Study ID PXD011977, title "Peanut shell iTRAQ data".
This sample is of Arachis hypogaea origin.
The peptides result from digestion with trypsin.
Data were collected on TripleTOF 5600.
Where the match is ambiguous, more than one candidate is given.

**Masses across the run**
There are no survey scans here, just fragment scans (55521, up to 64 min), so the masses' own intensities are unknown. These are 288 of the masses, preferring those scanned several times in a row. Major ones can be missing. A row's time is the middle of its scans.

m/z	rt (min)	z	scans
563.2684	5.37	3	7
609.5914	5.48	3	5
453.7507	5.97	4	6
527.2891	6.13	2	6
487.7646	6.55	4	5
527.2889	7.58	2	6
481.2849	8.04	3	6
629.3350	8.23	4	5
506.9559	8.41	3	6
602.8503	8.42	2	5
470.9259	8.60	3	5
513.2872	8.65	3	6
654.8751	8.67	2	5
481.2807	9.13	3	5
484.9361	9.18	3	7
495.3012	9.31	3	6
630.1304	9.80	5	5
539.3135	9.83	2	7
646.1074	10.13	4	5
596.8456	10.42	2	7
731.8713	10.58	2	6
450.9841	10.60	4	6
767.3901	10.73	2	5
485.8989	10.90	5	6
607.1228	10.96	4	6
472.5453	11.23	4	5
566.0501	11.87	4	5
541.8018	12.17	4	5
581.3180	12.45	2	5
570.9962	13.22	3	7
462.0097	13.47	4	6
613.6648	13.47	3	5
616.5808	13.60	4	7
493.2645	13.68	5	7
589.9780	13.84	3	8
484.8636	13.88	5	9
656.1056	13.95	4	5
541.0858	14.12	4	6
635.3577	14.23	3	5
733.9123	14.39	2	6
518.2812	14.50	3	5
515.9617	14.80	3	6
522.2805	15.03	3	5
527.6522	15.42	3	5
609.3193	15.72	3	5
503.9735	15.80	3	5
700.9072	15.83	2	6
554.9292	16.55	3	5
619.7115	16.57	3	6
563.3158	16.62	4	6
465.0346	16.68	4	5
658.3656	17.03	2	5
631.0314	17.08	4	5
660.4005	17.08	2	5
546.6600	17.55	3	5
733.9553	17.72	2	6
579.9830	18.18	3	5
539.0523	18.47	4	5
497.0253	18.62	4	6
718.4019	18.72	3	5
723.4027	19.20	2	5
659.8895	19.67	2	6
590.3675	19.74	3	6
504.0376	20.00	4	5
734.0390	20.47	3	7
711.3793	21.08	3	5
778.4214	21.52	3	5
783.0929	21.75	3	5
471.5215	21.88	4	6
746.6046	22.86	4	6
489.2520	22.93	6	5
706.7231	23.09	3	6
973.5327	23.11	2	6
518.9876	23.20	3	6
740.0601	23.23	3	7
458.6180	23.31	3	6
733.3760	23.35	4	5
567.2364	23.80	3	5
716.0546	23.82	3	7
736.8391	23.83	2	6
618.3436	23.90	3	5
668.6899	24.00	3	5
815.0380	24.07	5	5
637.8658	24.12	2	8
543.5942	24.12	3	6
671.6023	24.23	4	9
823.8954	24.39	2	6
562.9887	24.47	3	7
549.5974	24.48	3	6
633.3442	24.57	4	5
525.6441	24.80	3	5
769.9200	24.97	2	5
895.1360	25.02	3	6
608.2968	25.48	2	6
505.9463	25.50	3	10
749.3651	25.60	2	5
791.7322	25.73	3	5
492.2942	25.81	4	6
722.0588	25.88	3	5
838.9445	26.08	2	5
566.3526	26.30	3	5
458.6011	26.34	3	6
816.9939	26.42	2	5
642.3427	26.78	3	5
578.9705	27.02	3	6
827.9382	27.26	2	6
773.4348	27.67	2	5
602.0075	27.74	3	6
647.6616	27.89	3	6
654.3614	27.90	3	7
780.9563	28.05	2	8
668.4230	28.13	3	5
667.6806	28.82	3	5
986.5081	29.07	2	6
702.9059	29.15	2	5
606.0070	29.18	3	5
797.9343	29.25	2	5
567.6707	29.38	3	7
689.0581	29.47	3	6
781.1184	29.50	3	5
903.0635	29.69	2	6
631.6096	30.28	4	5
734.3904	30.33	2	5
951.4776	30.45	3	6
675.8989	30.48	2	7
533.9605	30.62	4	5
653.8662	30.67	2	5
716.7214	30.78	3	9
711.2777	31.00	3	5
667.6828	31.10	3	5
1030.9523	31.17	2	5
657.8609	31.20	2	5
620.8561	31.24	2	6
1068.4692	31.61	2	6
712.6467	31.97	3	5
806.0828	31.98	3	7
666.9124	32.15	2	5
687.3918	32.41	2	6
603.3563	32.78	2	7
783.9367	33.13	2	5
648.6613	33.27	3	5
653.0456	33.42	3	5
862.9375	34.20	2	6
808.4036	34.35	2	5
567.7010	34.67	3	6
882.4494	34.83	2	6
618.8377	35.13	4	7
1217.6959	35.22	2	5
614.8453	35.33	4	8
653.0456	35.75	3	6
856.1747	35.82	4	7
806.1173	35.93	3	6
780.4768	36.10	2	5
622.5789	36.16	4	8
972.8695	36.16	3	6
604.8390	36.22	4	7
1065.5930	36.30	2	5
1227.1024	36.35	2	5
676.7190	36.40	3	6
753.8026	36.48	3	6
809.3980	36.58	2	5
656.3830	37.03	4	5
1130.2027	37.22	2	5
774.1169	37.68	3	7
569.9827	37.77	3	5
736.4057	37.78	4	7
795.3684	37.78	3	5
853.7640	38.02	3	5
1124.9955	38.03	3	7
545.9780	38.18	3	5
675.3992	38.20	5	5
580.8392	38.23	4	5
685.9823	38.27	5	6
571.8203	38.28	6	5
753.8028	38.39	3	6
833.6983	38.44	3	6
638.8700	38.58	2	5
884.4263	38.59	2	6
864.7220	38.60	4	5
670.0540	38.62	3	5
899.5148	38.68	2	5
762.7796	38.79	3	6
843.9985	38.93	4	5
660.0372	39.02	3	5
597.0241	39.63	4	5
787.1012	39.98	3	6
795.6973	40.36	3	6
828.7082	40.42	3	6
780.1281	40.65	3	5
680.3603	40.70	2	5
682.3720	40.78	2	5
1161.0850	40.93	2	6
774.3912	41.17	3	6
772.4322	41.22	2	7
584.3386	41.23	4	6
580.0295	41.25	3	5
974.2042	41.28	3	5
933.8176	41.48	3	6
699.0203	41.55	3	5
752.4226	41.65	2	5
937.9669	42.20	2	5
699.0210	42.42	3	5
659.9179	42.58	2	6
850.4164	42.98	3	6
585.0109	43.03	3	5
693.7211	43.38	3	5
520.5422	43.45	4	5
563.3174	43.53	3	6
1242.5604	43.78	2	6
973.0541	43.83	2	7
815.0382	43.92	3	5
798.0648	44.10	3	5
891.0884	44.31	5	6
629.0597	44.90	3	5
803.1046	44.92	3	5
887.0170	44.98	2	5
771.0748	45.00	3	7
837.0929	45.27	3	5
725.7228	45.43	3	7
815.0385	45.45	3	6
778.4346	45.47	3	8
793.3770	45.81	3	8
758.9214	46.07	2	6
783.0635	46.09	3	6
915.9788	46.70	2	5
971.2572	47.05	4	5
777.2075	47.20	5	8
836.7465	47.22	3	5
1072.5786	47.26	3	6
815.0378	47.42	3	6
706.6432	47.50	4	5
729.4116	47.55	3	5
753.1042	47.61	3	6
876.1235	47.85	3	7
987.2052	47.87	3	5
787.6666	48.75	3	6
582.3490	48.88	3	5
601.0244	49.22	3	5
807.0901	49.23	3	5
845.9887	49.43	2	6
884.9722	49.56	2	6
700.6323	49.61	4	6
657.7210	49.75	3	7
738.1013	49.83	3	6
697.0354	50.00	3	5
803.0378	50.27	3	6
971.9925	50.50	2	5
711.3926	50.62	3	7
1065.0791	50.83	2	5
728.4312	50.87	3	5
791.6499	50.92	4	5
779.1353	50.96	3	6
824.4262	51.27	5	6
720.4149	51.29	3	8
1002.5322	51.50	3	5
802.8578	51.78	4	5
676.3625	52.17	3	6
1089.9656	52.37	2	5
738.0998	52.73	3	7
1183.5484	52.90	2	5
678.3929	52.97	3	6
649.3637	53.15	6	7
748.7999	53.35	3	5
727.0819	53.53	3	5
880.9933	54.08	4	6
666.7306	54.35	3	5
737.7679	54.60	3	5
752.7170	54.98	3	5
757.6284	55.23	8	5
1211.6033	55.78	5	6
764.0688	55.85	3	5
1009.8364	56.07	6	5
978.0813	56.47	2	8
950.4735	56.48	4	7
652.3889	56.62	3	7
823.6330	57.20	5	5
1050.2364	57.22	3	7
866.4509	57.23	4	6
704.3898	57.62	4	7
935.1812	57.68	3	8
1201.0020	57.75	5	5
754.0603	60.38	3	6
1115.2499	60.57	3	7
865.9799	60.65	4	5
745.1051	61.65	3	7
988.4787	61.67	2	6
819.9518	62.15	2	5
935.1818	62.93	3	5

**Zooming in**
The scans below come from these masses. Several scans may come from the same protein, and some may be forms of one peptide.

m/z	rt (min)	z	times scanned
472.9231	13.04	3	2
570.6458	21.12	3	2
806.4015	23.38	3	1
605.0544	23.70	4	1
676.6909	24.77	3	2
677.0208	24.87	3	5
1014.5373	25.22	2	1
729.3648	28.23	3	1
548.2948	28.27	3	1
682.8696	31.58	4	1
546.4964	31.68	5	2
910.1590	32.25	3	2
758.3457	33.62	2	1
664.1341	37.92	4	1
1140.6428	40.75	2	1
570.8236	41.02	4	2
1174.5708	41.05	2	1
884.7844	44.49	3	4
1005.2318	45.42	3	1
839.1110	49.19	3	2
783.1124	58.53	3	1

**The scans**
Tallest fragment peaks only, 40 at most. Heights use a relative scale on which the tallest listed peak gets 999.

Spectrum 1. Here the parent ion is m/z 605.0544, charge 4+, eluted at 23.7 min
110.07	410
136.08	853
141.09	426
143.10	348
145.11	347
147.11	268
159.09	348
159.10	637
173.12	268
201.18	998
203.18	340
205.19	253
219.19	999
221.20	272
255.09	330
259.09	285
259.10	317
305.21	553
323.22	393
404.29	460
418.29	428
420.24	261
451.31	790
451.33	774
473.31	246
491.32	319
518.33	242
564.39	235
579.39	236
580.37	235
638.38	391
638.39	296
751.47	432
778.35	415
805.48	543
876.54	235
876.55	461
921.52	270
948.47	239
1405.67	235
Leading candidate: [iTRAQ8plex]-EGDNGVAYAWNMPEQK[iTRAQ8plex]
Confidence in the match: 0.60
Other candidates: something else [0.40]
Source protein: Phospholipase A-2-activating protein (Ahy_B03g068150, A0A445A8S8), if the peptide is right
Fragment ions:
136.08 Imm-Y
159.09 Imm-W
305.21 whole tag
451.31 y1
579.39 y2
805.48 y4

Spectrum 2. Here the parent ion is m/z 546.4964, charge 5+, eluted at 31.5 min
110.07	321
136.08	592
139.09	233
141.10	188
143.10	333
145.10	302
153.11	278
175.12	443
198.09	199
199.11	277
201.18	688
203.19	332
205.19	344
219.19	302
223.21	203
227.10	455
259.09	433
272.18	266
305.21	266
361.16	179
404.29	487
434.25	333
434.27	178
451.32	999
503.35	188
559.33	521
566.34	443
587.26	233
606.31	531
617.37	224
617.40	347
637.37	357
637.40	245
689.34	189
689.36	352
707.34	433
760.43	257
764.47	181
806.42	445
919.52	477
Leading candidate: [iTRAQ8plex]-EGDTVLLPEYGGTEVNLADK[iTRAQ8plex]
Confidence in the match: 0.90
Source protein: Protein groES (Ahy_A10g047357, A0A445B2D9)
Fragment ions:
136.08 Imm-Y
434.25 b1
451.32 y1
566.34 y2
606.31 b3
689.34 b4-H2O
707.34 b4
806.42 b5

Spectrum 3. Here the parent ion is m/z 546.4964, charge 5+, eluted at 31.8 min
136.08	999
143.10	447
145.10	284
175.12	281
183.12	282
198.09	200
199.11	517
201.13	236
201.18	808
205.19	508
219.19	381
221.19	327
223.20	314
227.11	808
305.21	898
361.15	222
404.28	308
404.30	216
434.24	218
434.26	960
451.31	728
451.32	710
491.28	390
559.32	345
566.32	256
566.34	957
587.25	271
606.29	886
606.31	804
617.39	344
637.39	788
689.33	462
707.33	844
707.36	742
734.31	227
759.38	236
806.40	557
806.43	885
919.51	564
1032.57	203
The same precursor as scan 2 and at about the same time. Shared peaks include that scan's b1, b3, b5, y1 and y2.
Leading candidate: [iTRAQ8plex]-EGDTVLLPEYGGTEVNLADK[iTRAQ8plex]
Confidence in the match: 0.90
Source protein: Protein groES (Ahy_A10g047357, A0A445B2D9)
Fragment ions:
136.08 Imm-Y
183.12 TV-H2O internal
199.11 PE-CO internal
201.13 TV internal
227.11 PE internal
434.26 b1
451.32 y1
491.28 b2
566.34 y2
606.31 b3
637.39 y3
689.33 b4-H2O
707.36 b4
806.43 b5
919.51 b6

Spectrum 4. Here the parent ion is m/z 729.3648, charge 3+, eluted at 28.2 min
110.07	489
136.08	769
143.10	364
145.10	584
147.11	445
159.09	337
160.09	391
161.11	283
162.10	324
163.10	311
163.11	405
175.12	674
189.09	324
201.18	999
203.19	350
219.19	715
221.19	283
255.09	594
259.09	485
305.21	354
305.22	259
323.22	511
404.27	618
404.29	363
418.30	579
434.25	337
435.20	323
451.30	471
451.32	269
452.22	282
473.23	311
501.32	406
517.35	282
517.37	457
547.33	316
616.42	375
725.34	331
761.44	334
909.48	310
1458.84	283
Leading candidate: [iTRAQ8plex]-IEQDETQEAISWYNR
Confidence in the match: 0.65
Other candidates: something else [0.35]
Source protein: Kinetochore protein SPC25 (Ahy_B10g101597, A0A444WZV0), if the peptide is right
Fragment ions:
136.08 Imm-Y
159.09 Imm-W
175.12 y1
418.30 b1
435.20 y3-NH3
547.33 b2
725.34 y5

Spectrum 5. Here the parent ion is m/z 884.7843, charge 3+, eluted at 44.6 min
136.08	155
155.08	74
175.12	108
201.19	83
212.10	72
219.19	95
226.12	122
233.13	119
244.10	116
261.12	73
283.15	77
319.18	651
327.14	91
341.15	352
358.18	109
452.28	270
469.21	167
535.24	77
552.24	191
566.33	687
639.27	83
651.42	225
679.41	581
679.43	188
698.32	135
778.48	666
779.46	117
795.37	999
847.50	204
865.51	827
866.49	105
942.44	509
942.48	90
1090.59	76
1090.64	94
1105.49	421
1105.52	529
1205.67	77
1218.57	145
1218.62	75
Leading candidate: [iTRAQ8plex]-FNIVSPGADQTIYFPYTDGSR
Confidence in the match: 0.99
Source protein: Sucrose synthase (Ahy_A01g001757, A0A445EPP4)
Fragment ions:
136.08 Imm-Y
155.08 PG internal
175.12 y1
226.12 PGA internal
244.10 DQ internal
261.12 PY internal
319.18 y3
341.15 y6-NH3++
452.28 b1
469.21 PGADQ internal
535.24 y5
566.33 b2
651.42 a3
679.41 b3
698.32 y6
778.48 b4
795.37 y7
847.50 b5-H2O
865.51 b5
942.44 y8
1090.64 b8
1105.49 y9
1218.57 y10

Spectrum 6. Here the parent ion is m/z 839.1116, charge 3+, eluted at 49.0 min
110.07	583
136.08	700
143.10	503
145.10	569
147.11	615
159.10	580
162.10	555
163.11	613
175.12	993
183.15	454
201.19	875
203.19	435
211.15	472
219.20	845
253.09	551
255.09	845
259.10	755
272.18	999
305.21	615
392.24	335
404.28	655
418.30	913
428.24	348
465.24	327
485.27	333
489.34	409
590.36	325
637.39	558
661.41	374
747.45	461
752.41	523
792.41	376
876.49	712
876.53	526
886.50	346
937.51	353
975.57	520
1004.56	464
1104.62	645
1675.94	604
Leading candidate: [iTRAQ8plex]-LTDIEVELTEMNAN[Deamidated]GEK[iTRAQ8plex]
Confidence in the match: 0.75
Other candidates: something else [0.25]
Source protein: V-type proton ATPase subunit a (Ahy_B03g068060, A0A445A8H3), if the peptide is right
Fragment ions:
418.30 b1
637.39 y3
747.45 b4
752.41 y4
876.49 b5
937.51 y6
975.57 b6
1104.62 b7

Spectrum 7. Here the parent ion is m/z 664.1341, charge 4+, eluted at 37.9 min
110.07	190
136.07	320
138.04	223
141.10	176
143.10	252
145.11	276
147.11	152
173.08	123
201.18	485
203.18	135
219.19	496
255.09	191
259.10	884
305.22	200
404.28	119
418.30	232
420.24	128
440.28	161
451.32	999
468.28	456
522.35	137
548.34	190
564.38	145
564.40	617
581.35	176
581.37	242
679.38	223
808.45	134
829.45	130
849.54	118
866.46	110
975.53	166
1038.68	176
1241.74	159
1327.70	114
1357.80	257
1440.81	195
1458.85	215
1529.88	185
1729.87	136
Leading candidate: [iTRAQ8plex]-K[iTRAQ8plex]GMLGFDTAQFDGILK[iTRAQ8plex]
Confidence in the match: 0.99
Source protein: Phospholipase A-2-activating protein (Ahy_B03g068150, A0A445A8S8)
Fragment ions:
305.22 whole tag
451.32 y1
548.34 b5++
564.40 y2
679.38 b7++
808.45 y12++
829.45 b10++
849.54 y5
1038.68 b4
1357.80 b7
1440.81 b8-H2O
1458.85 b8
1529.88 b9

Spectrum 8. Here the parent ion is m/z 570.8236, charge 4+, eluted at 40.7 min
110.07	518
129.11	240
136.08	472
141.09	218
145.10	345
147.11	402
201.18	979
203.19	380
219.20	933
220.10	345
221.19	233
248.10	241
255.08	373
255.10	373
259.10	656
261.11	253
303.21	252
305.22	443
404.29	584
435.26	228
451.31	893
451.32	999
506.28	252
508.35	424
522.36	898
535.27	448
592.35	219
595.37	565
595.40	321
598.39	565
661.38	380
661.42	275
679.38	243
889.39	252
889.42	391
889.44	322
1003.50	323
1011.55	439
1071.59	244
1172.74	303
Leading candidate: [iTRAQ8plex]-VTSSFQGIIDSYGVAK[iTRAQ8plex]
Confidence in the match: 0.90
Source protein: V-type proton ATPase subunit a (Ahy_B03g068060, A0A445A8H3)
Fragment ions:
136.08 Imm-Y
305.22 whole tag
404.29 b1
451.32 y1
522.36 y2
592.35 b3
661.38 b4-H2O
661.42 y4-NH3
679.38 b4
1011.55 b7

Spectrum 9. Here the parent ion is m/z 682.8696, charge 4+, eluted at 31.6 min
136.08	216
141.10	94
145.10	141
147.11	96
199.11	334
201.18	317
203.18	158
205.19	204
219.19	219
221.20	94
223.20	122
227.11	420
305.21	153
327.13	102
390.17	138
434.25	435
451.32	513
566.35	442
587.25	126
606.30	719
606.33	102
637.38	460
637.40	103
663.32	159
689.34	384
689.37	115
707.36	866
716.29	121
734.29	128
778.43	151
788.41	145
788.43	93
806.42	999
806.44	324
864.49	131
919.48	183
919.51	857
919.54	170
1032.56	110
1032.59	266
The same neutral mass as scan 2, in a different charge state and at about the same time. Recurring here: that scan's b1, b3, b4, b5, y1 and y2.
Leading candidate: [iTRAQ8plex]-EGDTVLLPEYGGTEVNLADK[iTRAQ8plex]
Confidence in the match: 0.99
Source protein: Protein groES (Ahy_A10g047357, A0A445B2D9)
Fragment ions:
136.08 Imm-Y
305.21 whole tag
390.17 PEY internal
434.25 b1
451.32 y1
566.35 y2
606.30 b3
637.38 y3
689.34 b4-H2O
707.36 b4
788.41 b5-H2O
806.42 b5
864.49 y5
919.51 b6
1032.59 b7

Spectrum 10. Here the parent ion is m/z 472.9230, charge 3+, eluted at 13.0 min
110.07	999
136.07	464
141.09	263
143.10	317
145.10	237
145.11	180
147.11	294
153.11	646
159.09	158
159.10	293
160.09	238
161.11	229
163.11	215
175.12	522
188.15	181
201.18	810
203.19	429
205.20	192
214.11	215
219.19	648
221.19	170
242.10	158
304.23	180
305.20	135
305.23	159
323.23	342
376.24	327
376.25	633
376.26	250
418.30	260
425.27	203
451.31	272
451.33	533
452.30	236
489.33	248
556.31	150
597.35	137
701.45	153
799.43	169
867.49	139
Leading candidate: [iTRAQ8plex]-ALENEMLHR
Confidence in the match: 0.98
Source protein: Sucrose synthase (Ahy_A01g001757, A0A445EPP4)
Fragment ions:
110.07 Imm-H
175.12 y1
376.25 b1
425.27 y3
489.33 b2
556.31 y4

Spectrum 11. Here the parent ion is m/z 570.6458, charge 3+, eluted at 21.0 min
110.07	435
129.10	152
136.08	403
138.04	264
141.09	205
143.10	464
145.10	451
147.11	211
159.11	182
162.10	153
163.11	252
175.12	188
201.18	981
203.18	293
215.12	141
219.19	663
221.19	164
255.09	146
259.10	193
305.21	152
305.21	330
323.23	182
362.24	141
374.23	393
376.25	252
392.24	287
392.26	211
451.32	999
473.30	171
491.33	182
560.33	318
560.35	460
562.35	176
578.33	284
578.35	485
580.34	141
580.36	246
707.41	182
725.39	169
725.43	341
Leading candidate: [iTRAQ8plex]-SVSFFEEEK[iTRAQ8plex]
Confidence in the match: 0.99
Source protein: Reticulon-like protein (Ahy_A07g031438, A0A445C3X1)
Fragment ions:
305.21 whole tag
451.32 y1
473.30 b2-H2O
560.33 b3-H2O
562.35 y2-H2O
578.35 b3
580.36 y2
707.41 b4-H2O
725.43 b4

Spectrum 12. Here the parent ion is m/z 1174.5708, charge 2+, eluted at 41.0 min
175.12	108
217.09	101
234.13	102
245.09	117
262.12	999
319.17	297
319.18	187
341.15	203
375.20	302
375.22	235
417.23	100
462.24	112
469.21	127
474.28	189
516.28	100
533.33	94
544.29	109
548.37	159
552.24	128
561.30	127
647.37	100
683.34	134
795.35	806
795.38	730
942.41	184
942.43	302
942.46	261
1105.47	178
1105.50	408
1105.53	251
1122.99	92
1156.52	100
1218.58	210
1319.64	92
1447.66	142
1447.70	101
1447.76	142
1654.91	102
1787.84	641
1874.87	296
Relative to scan 5, this peptide measures about 304.20 Da lighter. Recurring here: that scan's y1, y3, y8, y9 and y10. Shifted by that mass: scan 5's b2 to 262.12, b3 to 375.20, b5 to 561.30.
Leading candidate: FNIVSPGADQTIYFPYTDGSR
Confidence in the match: 0.99
Source protein: Sucrose synthase (Ahy_A01g001757, A0A445EPP4)
Fragment ions:
175.12 y1
234.13 a2
245.09 b2-NH3
262.12 b2
319.17 y3
375.20 b3
561.30 b5
795.35 y7
942.43 y8
1105.50 y9
1218.58 y10
1319.64 y11
1447.70 y12
1787.84 y16
1874.87 y17

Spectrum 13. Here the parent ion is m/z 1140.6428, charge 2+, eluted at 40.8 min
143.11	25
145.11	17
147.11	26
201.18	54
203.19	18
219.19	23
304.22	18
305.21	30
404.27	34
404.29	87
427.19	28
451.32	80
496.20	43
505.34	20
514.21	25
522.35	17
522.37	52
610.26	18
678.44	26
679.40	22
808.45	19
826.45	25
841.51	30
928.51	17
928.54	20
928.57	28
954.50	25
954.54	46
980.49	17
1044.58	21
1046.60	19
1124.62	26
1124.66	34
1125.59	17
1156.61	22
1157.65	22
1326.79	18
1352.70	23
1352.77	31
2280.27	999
Same neutral mass as scan 8, in a different charge state and at about the same time. The peaks in common include that scan's b1, y1 and y2.
Leading candidate: [iTRAQ8plex]-VTSSFQGIIDSYGVAK[iTRAQ8plex]
Confidence in the match: 0.99
Source protein: V-type proton ATPase subunit a (Ahy_B03g068060, A0A445A8H3)
Fragment ions:
305.21 whole tag
404.29 b1
451.32 y1
522.35 y2
678.44 y4
679.40 b4
808.45 b5-H2O
826.45 b5
841.51 y5
928.54 y6
1124.62 b8
2280.27 precursor

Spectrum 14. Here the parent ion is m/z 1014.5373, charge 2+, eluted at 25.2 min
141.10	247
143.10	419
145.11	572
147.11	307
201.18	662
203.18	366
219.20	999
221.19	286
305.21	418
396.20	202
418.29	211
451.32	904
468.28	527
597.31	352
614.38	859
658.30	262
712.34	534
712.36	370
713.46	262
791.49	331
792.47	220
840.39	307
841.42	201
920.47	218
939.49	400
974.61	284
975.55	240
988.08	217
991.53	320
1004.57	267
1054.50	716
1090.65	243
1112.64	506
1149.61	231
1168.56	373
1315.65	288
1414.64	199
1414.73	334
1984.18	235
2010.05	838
Leading candidate: [iTRAQ8plex]-YEDQVDNFVYK[iTRAQ8plex]
Confidence in the match: 0.99
Source protein: Reticulon-like protein (Ahy_A07g031438, A0A445C3X1)
Fragment ions:
305.21 whole tag
451.32 y1
468.28 b1
597.31 b2
614.38 y2
712.34 b3
713.46 y3
939.49 b5
1054.50 b6
1168.56 b7
1414.73 y9-NH3

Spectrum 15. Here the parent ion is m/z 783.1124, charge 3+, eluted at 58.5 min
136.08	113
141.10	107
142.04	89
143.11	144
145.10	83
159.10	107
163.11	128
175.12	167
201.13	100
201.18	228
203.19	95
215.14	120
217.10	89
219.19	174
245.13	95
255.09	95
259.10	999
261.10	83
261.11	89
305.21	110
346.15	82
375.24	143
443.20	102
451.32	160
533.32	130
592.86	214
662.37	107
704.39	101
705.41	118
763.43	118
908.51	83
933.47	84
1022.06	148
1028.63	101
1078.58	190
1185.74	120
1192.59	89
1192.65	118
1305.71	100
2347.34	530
Leading candidate: [iTRAQ8plex]-LDETLTAN[Deamidated]RNEILALLSR
Confidence in the match: 0.55
Other candidates: something else [0.45]
Source protein: Sucrose synthase (Ahy_A01g001757, A0A445EPP4), if the peptide is right
Fragment ions:
305.21 whole tag
375.24 y3
533.32 b2
592.86 y10++
662.37 b3
1078.58 b17-NH3++

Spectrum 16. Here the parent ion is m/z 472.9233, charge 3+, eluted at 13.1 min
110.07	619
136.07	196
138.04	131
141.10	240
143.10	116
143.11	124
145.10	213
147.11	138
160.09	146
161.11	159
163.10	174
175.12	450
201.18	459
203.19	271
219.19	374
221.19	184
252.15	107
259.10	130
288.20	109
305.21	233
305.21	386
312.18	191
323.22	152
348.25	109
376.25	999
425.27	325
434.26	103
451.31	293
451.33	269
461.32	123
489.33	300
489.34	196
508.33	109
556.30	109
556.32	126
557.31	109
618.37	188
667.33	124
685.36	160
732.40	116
The same precursor as scan 10 and at about the same time. Shared peaks include that scan's b1, b2, y1, y3 and y4.
Leading candidate: [iTRAQ8plex]-ALENEMLHR
Confidence in the match: 0.99
Source protein: Sucrose synthase (Ahy_A01g001757, A0A445EPP4)
Fragment ions:
110.07 Imm-H
175.12 y1
305.21 whole tag
312.18 y2
348.25 a1
376.25 b1
425.27 y3
489.33 b2
556.30 y4
618.37 b3
667.33 y5-H2O

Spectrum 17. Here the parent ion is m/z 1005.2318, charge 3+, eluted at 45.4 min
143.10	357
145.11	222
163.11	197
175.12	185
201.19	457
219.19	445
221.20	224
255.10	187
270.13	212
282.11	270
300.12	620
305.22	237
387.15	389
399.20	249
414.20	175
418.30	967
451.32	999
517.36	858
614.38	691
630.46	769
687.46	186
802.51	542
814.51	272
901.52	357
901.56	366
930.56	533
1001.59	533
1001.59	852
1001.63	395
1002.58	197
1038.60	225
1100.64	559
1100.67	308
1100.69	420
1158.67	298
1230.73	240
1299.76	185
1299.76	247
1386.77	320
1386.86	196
Leading candidate: [iTRAQ8plex]-LVLGDQAVQASPSDVASGLSSLYK[iTRAQ8plex]
Confidence in the match: 0.99
Source protein: tRNA-5-taurinomethyluridine 2-sulfurtransferase (Ahy_A02g009581, A0A445EHG4)
Fragment ions:
282.11 PSD-H2O internal
300.12 PSD internal
387.15 SPSD internal
414.20 LGDQ internal
418.30 b1
451.32 y1
517.36 b2
614.38 y2
630.46 b3
687.46 b4
802.51 b5
814.51 y4
901.52 y5
930.56 b6
1001.59 b7
1100.67 b8
1158.67 y8
1299.76 b10
1386.77 b11

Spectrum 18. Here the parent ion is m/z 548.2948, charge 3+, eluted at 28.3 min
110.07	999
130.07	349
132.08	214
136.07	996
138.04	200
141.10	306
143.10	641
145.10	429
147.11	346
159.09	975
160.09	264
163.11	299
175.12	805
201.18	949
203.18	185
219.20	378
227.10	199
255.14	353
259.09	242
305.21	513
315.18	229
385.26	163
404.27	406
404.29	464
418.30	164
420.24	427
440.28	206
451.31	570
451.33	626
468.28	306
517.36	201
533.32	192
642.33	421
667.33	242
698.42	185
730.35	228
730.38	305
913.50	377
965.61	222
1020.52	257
Leading candidate: unassigned

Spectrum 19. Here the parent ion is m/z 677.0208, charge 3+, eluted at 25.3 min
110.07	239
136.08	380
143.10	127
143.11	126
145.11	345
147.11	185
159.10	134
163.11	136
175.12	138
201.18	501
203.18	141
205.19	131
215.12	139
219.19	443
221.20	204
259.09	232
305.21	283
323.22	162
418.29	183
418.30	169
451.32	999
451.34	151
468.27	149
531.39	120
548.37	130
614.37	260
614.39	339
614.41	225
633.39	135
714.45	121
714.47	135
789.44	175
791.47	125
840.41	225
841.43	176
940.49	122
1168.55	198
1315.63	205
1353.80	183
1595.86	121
Leading candidate: [iTRAQ8plex]-YEDQVDNFVYK[iTRAQ8plex] as its M+1 isotope
Confidence in the match: 0.90
Other candidates: [iTRAQ8plex]-YEDQVDN[Deamidated]FVYK[iTRAQ8plex] [0.10]
Either deamidation, or the instrument picked a heavier isotope.
Source protein: Reticulon-like protein (Ahy_A07g031438, A0A445C3X1)
Fragment ions, assuming the first:
136.08 Imm-Y
451.32 y1
614.39 y2
840.41 b4
1168.55 b7

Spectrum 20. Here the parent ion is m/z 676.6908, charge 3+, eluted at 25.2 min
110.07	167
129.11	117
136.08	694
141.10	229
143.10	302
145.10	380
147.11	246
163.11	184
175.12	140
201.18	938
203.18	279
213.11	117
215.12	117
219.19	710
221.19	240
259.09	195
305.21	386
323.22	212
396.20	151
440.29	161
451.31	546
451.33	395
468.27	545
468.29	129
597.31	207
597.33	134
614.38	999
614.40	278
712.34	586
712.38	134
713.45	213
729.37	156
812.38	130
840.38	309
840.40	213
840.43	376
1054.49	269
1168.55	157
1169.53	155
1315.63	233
The same neutral mass as scan 14, in a different charge state and at about the same time. Shared peaks include that scan's b1, b2, b3, b6, b7, y1, y2 and y3.
Leading candidate: [iTRAQ8plex]-YEDQVDNFVYK[iTRAQ8plex]
Confidence in the match: 0.99
Source protein: Reticulon-like protein (Ahy_A07g031438, A0A445C3X1)
Fragment ions:
136.08 Imm-Y
305.21 whole tag
451.31 y1
468.27 b1
597.31 b2
614.38 y2
712.34 b3
713.45 y3
840.40 b4
1054.49 b6
1168.55 b7
1315.63 b8

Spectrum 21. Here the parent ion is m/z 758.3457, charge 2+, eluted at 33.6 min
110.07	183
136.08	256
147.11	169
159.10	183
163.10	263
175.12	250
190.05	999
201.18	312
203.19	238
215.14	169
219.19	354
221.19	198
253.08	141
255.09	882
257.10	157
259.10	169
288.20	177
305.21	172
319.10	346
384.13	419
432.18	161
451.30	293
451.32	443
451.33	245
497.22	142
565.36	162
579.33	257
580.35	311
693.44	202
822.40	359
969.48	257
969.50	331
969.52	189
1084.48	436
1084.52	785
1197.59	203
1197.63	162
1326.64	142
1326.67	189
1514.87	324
Leading candidate: [Acetyl]-M[Oxidation]EIDFNEYQLR
Confidence in the match: 0.99
Source protein: Phospholipase A-2-activating protein (Ahy_B03g068150, A0A445A8S8)
Fragment ions:
136.08 Imm-Y
175.12 y1
190.05 b1
288.20 y2
319.10 b2
432.18 b3
579.33 y4
822.40 y6
969.48 y7
1084.52 y8
1197.59 y9
1326.64 y10

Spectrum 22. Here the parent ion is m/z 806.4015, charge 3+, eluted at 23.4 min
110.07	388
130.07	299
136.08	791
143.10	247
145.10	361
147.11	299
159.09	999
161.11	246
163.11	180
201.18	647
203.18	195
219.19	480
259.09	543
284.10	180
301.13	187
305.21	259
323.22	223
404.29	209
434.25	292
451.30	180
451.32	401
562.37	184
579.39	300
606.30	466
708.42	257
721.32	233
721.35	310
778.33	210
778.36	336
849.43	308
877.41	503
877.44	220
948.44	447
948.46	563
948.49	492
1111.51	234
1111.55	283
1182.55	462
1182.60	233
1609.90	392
Leading candidate: [iTRAQ8plex]-EGDNGVAYAWNMPEQK[iTRAQ8plex]
Confidence in the match: 0.90
Source protein: Phospholipase A-2-activating protein (Ahy_B03g068150, A0A445A8S8)
Fragment ions:
136.08 Imm-Y
159.09 Imm-W
305.21 whole tag
434.25 b1
451.32 y1
579.39 y2
606.30 b3
708.42 y3
849.43 y12++

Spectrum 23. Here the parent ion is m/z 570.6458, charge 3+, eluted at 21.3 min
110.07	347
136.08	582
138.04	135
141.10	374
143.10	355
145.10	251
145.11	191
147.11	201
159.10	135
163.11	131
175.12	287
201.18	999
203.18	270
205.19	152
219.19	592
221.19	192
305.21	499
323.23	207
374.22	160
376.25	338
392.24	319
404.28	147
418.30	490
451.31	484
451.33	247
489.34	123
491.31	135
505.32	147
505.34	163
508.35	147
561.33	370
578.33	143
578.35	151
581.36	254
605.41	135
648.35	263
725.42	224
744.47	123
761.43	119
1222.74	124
Same precursor as scan 11 and at about the same time. Shared peaks include scan 11's b3, b4 and y1.
Leading candidate: [iTRAQ8plex]-SVSFFEEEK[iTRAQ8plex]
Confidence in the match: 0.90
Source protein: Reticulon-like protein (Ahy_A07g031438, A0A445C3X1)
Fragment ions:
305.21 whole tag
392.24 b1
451.31 y1
491.31 b2
578.35 b3
725.42 b4

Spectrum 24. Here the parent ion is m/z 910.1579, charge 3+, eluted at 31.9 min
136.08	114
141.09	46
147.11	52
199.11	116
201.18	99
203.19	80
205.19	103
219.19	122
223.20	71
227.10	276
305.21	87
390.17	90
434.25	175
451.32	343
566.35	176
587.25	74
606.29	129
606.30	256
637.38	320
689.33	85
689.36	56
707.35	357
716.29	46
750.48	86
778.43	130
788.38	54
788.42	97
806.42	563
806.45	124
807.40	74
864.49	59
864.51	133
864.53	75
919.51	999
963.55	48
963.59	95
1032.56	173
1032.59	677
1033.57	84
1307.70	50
Same neutral mass as scan 9, at another charge and at about the same time. The peaks in common include scan 9's b4, b5, b6, b7, y1, y2, y3 and y5.
Leading candidate: [iTRAQ8plex]-EGDTVLLPEYGGTEVNLADK[iTRAQ8plex]
Confidence in the match: 0.99
Source protein: Protein groES (Ahy_A10g047357, A0A445B2D9)
Fragment ions:
136.08 Imm-Y
199.11 PE-CO internal
227.10 PE internal
305.21 whole tag
390.17 PEY internal
434.25 b1
451.32 y1
566.35 y2
606.30 b3
637.38 y3
689.33 b4-H2O
707.35 b4
750.48 y4
788.42 b5-H2O
806.42 b5
864.51 y5
919.51 b6
963.59 y6
1032.59 b7
1307.70 y10

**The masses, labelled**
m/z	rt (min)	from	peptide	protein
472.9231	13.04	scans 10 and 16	[iTRAQ8plex]-ALENEMLHR	Sucrose synthase (A0A445EPP4)
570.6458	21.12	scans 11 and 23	[iTRAQ8plex]-SVSFFEEEK[iTRAQ8plex]	Reticulon-like protein (A0A445C3X1)
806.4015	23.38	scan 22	[iTRAQ8plex]-EGDNGVAYAWNMPEQK[iTRAQ8plex]	Phospholipase A-2-activating protein (A0A445A8S8)
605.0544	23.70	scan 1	[iTRAQ8plex]-EGDNGVAYAWNMPEQK[iTRAQ8plex] (uncertain)	Phospholipase A-2-activating protein (A0A445A8S8), if the peptide is right
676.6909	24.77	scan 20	[iTRAQ8plex]-YEDQVDNFVYK[iTRAQ8plex]	Reticulon-like protein (A0A445C3X1)
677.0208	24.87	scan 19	[iTRAQ8plex]-YEDQVDNFVYK[iTRAQ8plex] as its M+1 isotope	Reticulon-like protein (A0A445C3X1)
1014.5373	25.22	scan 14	[iTRAQ8plex]-YEDQVDNFVYK[iTRAQ8plex]	Reticulon-like protein (A0A445C3X1)
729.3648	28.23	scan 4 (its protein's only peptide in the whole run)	[iTRAQ8plex]-IEQDETQEAISWYNR (uncertain)	Kinetochore protein SPC25 (A0A444WZV0), if the peptide is right (rests on one peptide)
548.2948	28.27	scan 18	unassigned	-
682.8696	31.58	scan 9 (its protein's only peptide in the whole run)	[iTRAQ8plex]-EGDTVLLPEYGGTEVNLADK[iTRAQ8plex]	Protein groES (A0A445B2D9) (rests on one peptide)
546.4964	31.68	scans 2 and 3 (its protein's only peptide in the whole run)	[iTRAQ8plex]-EGDTVLLPEYGGTEVNLADK[iTRAQ8plex]	Protein groES (A0A445B2D9) (rests on one peptide)
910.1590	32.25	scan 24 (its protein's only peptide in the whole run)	[iTRAQ8plex]-EGDTVLLPEYGGTEVNLADK[iTRAQ8plex]	Protein groES (A0A445B2D9) (rests on one peptide)
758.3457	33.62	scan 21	[Acetyl]-M[Oxidation]EIDFNEYQLR	Phospholipase A-2-activating protein (A0A445A8S8)
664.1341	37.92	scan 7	[iTRAQ8plex]-K[iTRAQ8plex]GMLGFDTAQFDGILK[iTRAQ8plex]	Phospholipase A-2-activating protein (A0A445A8S8)
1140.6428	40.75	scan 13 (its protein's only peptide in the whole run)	[iTRAQ8plex]-VTSSFQGIIDSYGVAK[iTRAQ8plex]	V-type proton ATPase subunit a (A0A445A8H3) (rests on one peptide)
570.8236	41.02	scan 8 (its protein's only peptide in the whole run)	[iTRAQ8plex]-VTSSFQGIIDSYGVAK[iTRAQ8plex]	V-type proton ATPase subunit a (A0A445A8H3) (rests on one peptide)
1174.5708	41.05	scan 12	FNIVSPGADQTIYFPYTDGSR	Sucrose synthase (A0A445EPP4)
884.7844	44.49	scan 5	[iTRAQ8plex]-FNIVSPGADQTIYFPYTDGSR	Sucrose synthase (A0A445EPP4)
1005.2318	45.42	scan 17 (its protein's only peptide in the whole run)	[iTRAQ8plex]-LVLGDQAVQASPSDVASGLSSLYK[iTRAQ8plex]	tRNA-5-taurinomethyluridine 2-sulfurtransferase (A0A445EHG4) (rests on one peptide)
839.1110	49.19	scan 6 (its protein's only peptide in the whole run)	[iTRAQ8plex]-LTDIEVELTEMNAN[Deamidated]GEK[iTRAQ8plex] (uncertain)	V-type proton ATPase subunit a (A0A445A8H3), if the peptide is right (rests on one peptide)
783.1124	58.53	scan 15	[iTRAQ8plex]-LDETLTAN[Deamidated]RNEILALLSR (uncertain)	Sucrose synthase (A0A445EPP4), if the peptide is right

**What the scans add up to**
- Scans 5, 10, 12 and 16: 2 peptides of Sucrose synthase (Ahy_A01g001757, A0A445EPP4). These scans cover residues 312-320 and 519-539 of its 806 residues. Scan 15 may belong here too.
- Scans 7, 21 and 22: 3 peptides of Phospholipase A-2-activating protein (Ahy_B03g068150, A0A445A8S8). These scans cover residues 1-11, 410-425 and 576-591 of its 846 residues. Scan 1 may belong here too.
- Scans 11, 14, 19, 20 and 23: 2 peptides of Reticulon-like protein (Ahy_A07g031438, A0A445C3X1). These scans cover residues 37-45 and 217-227 of its 258 residues.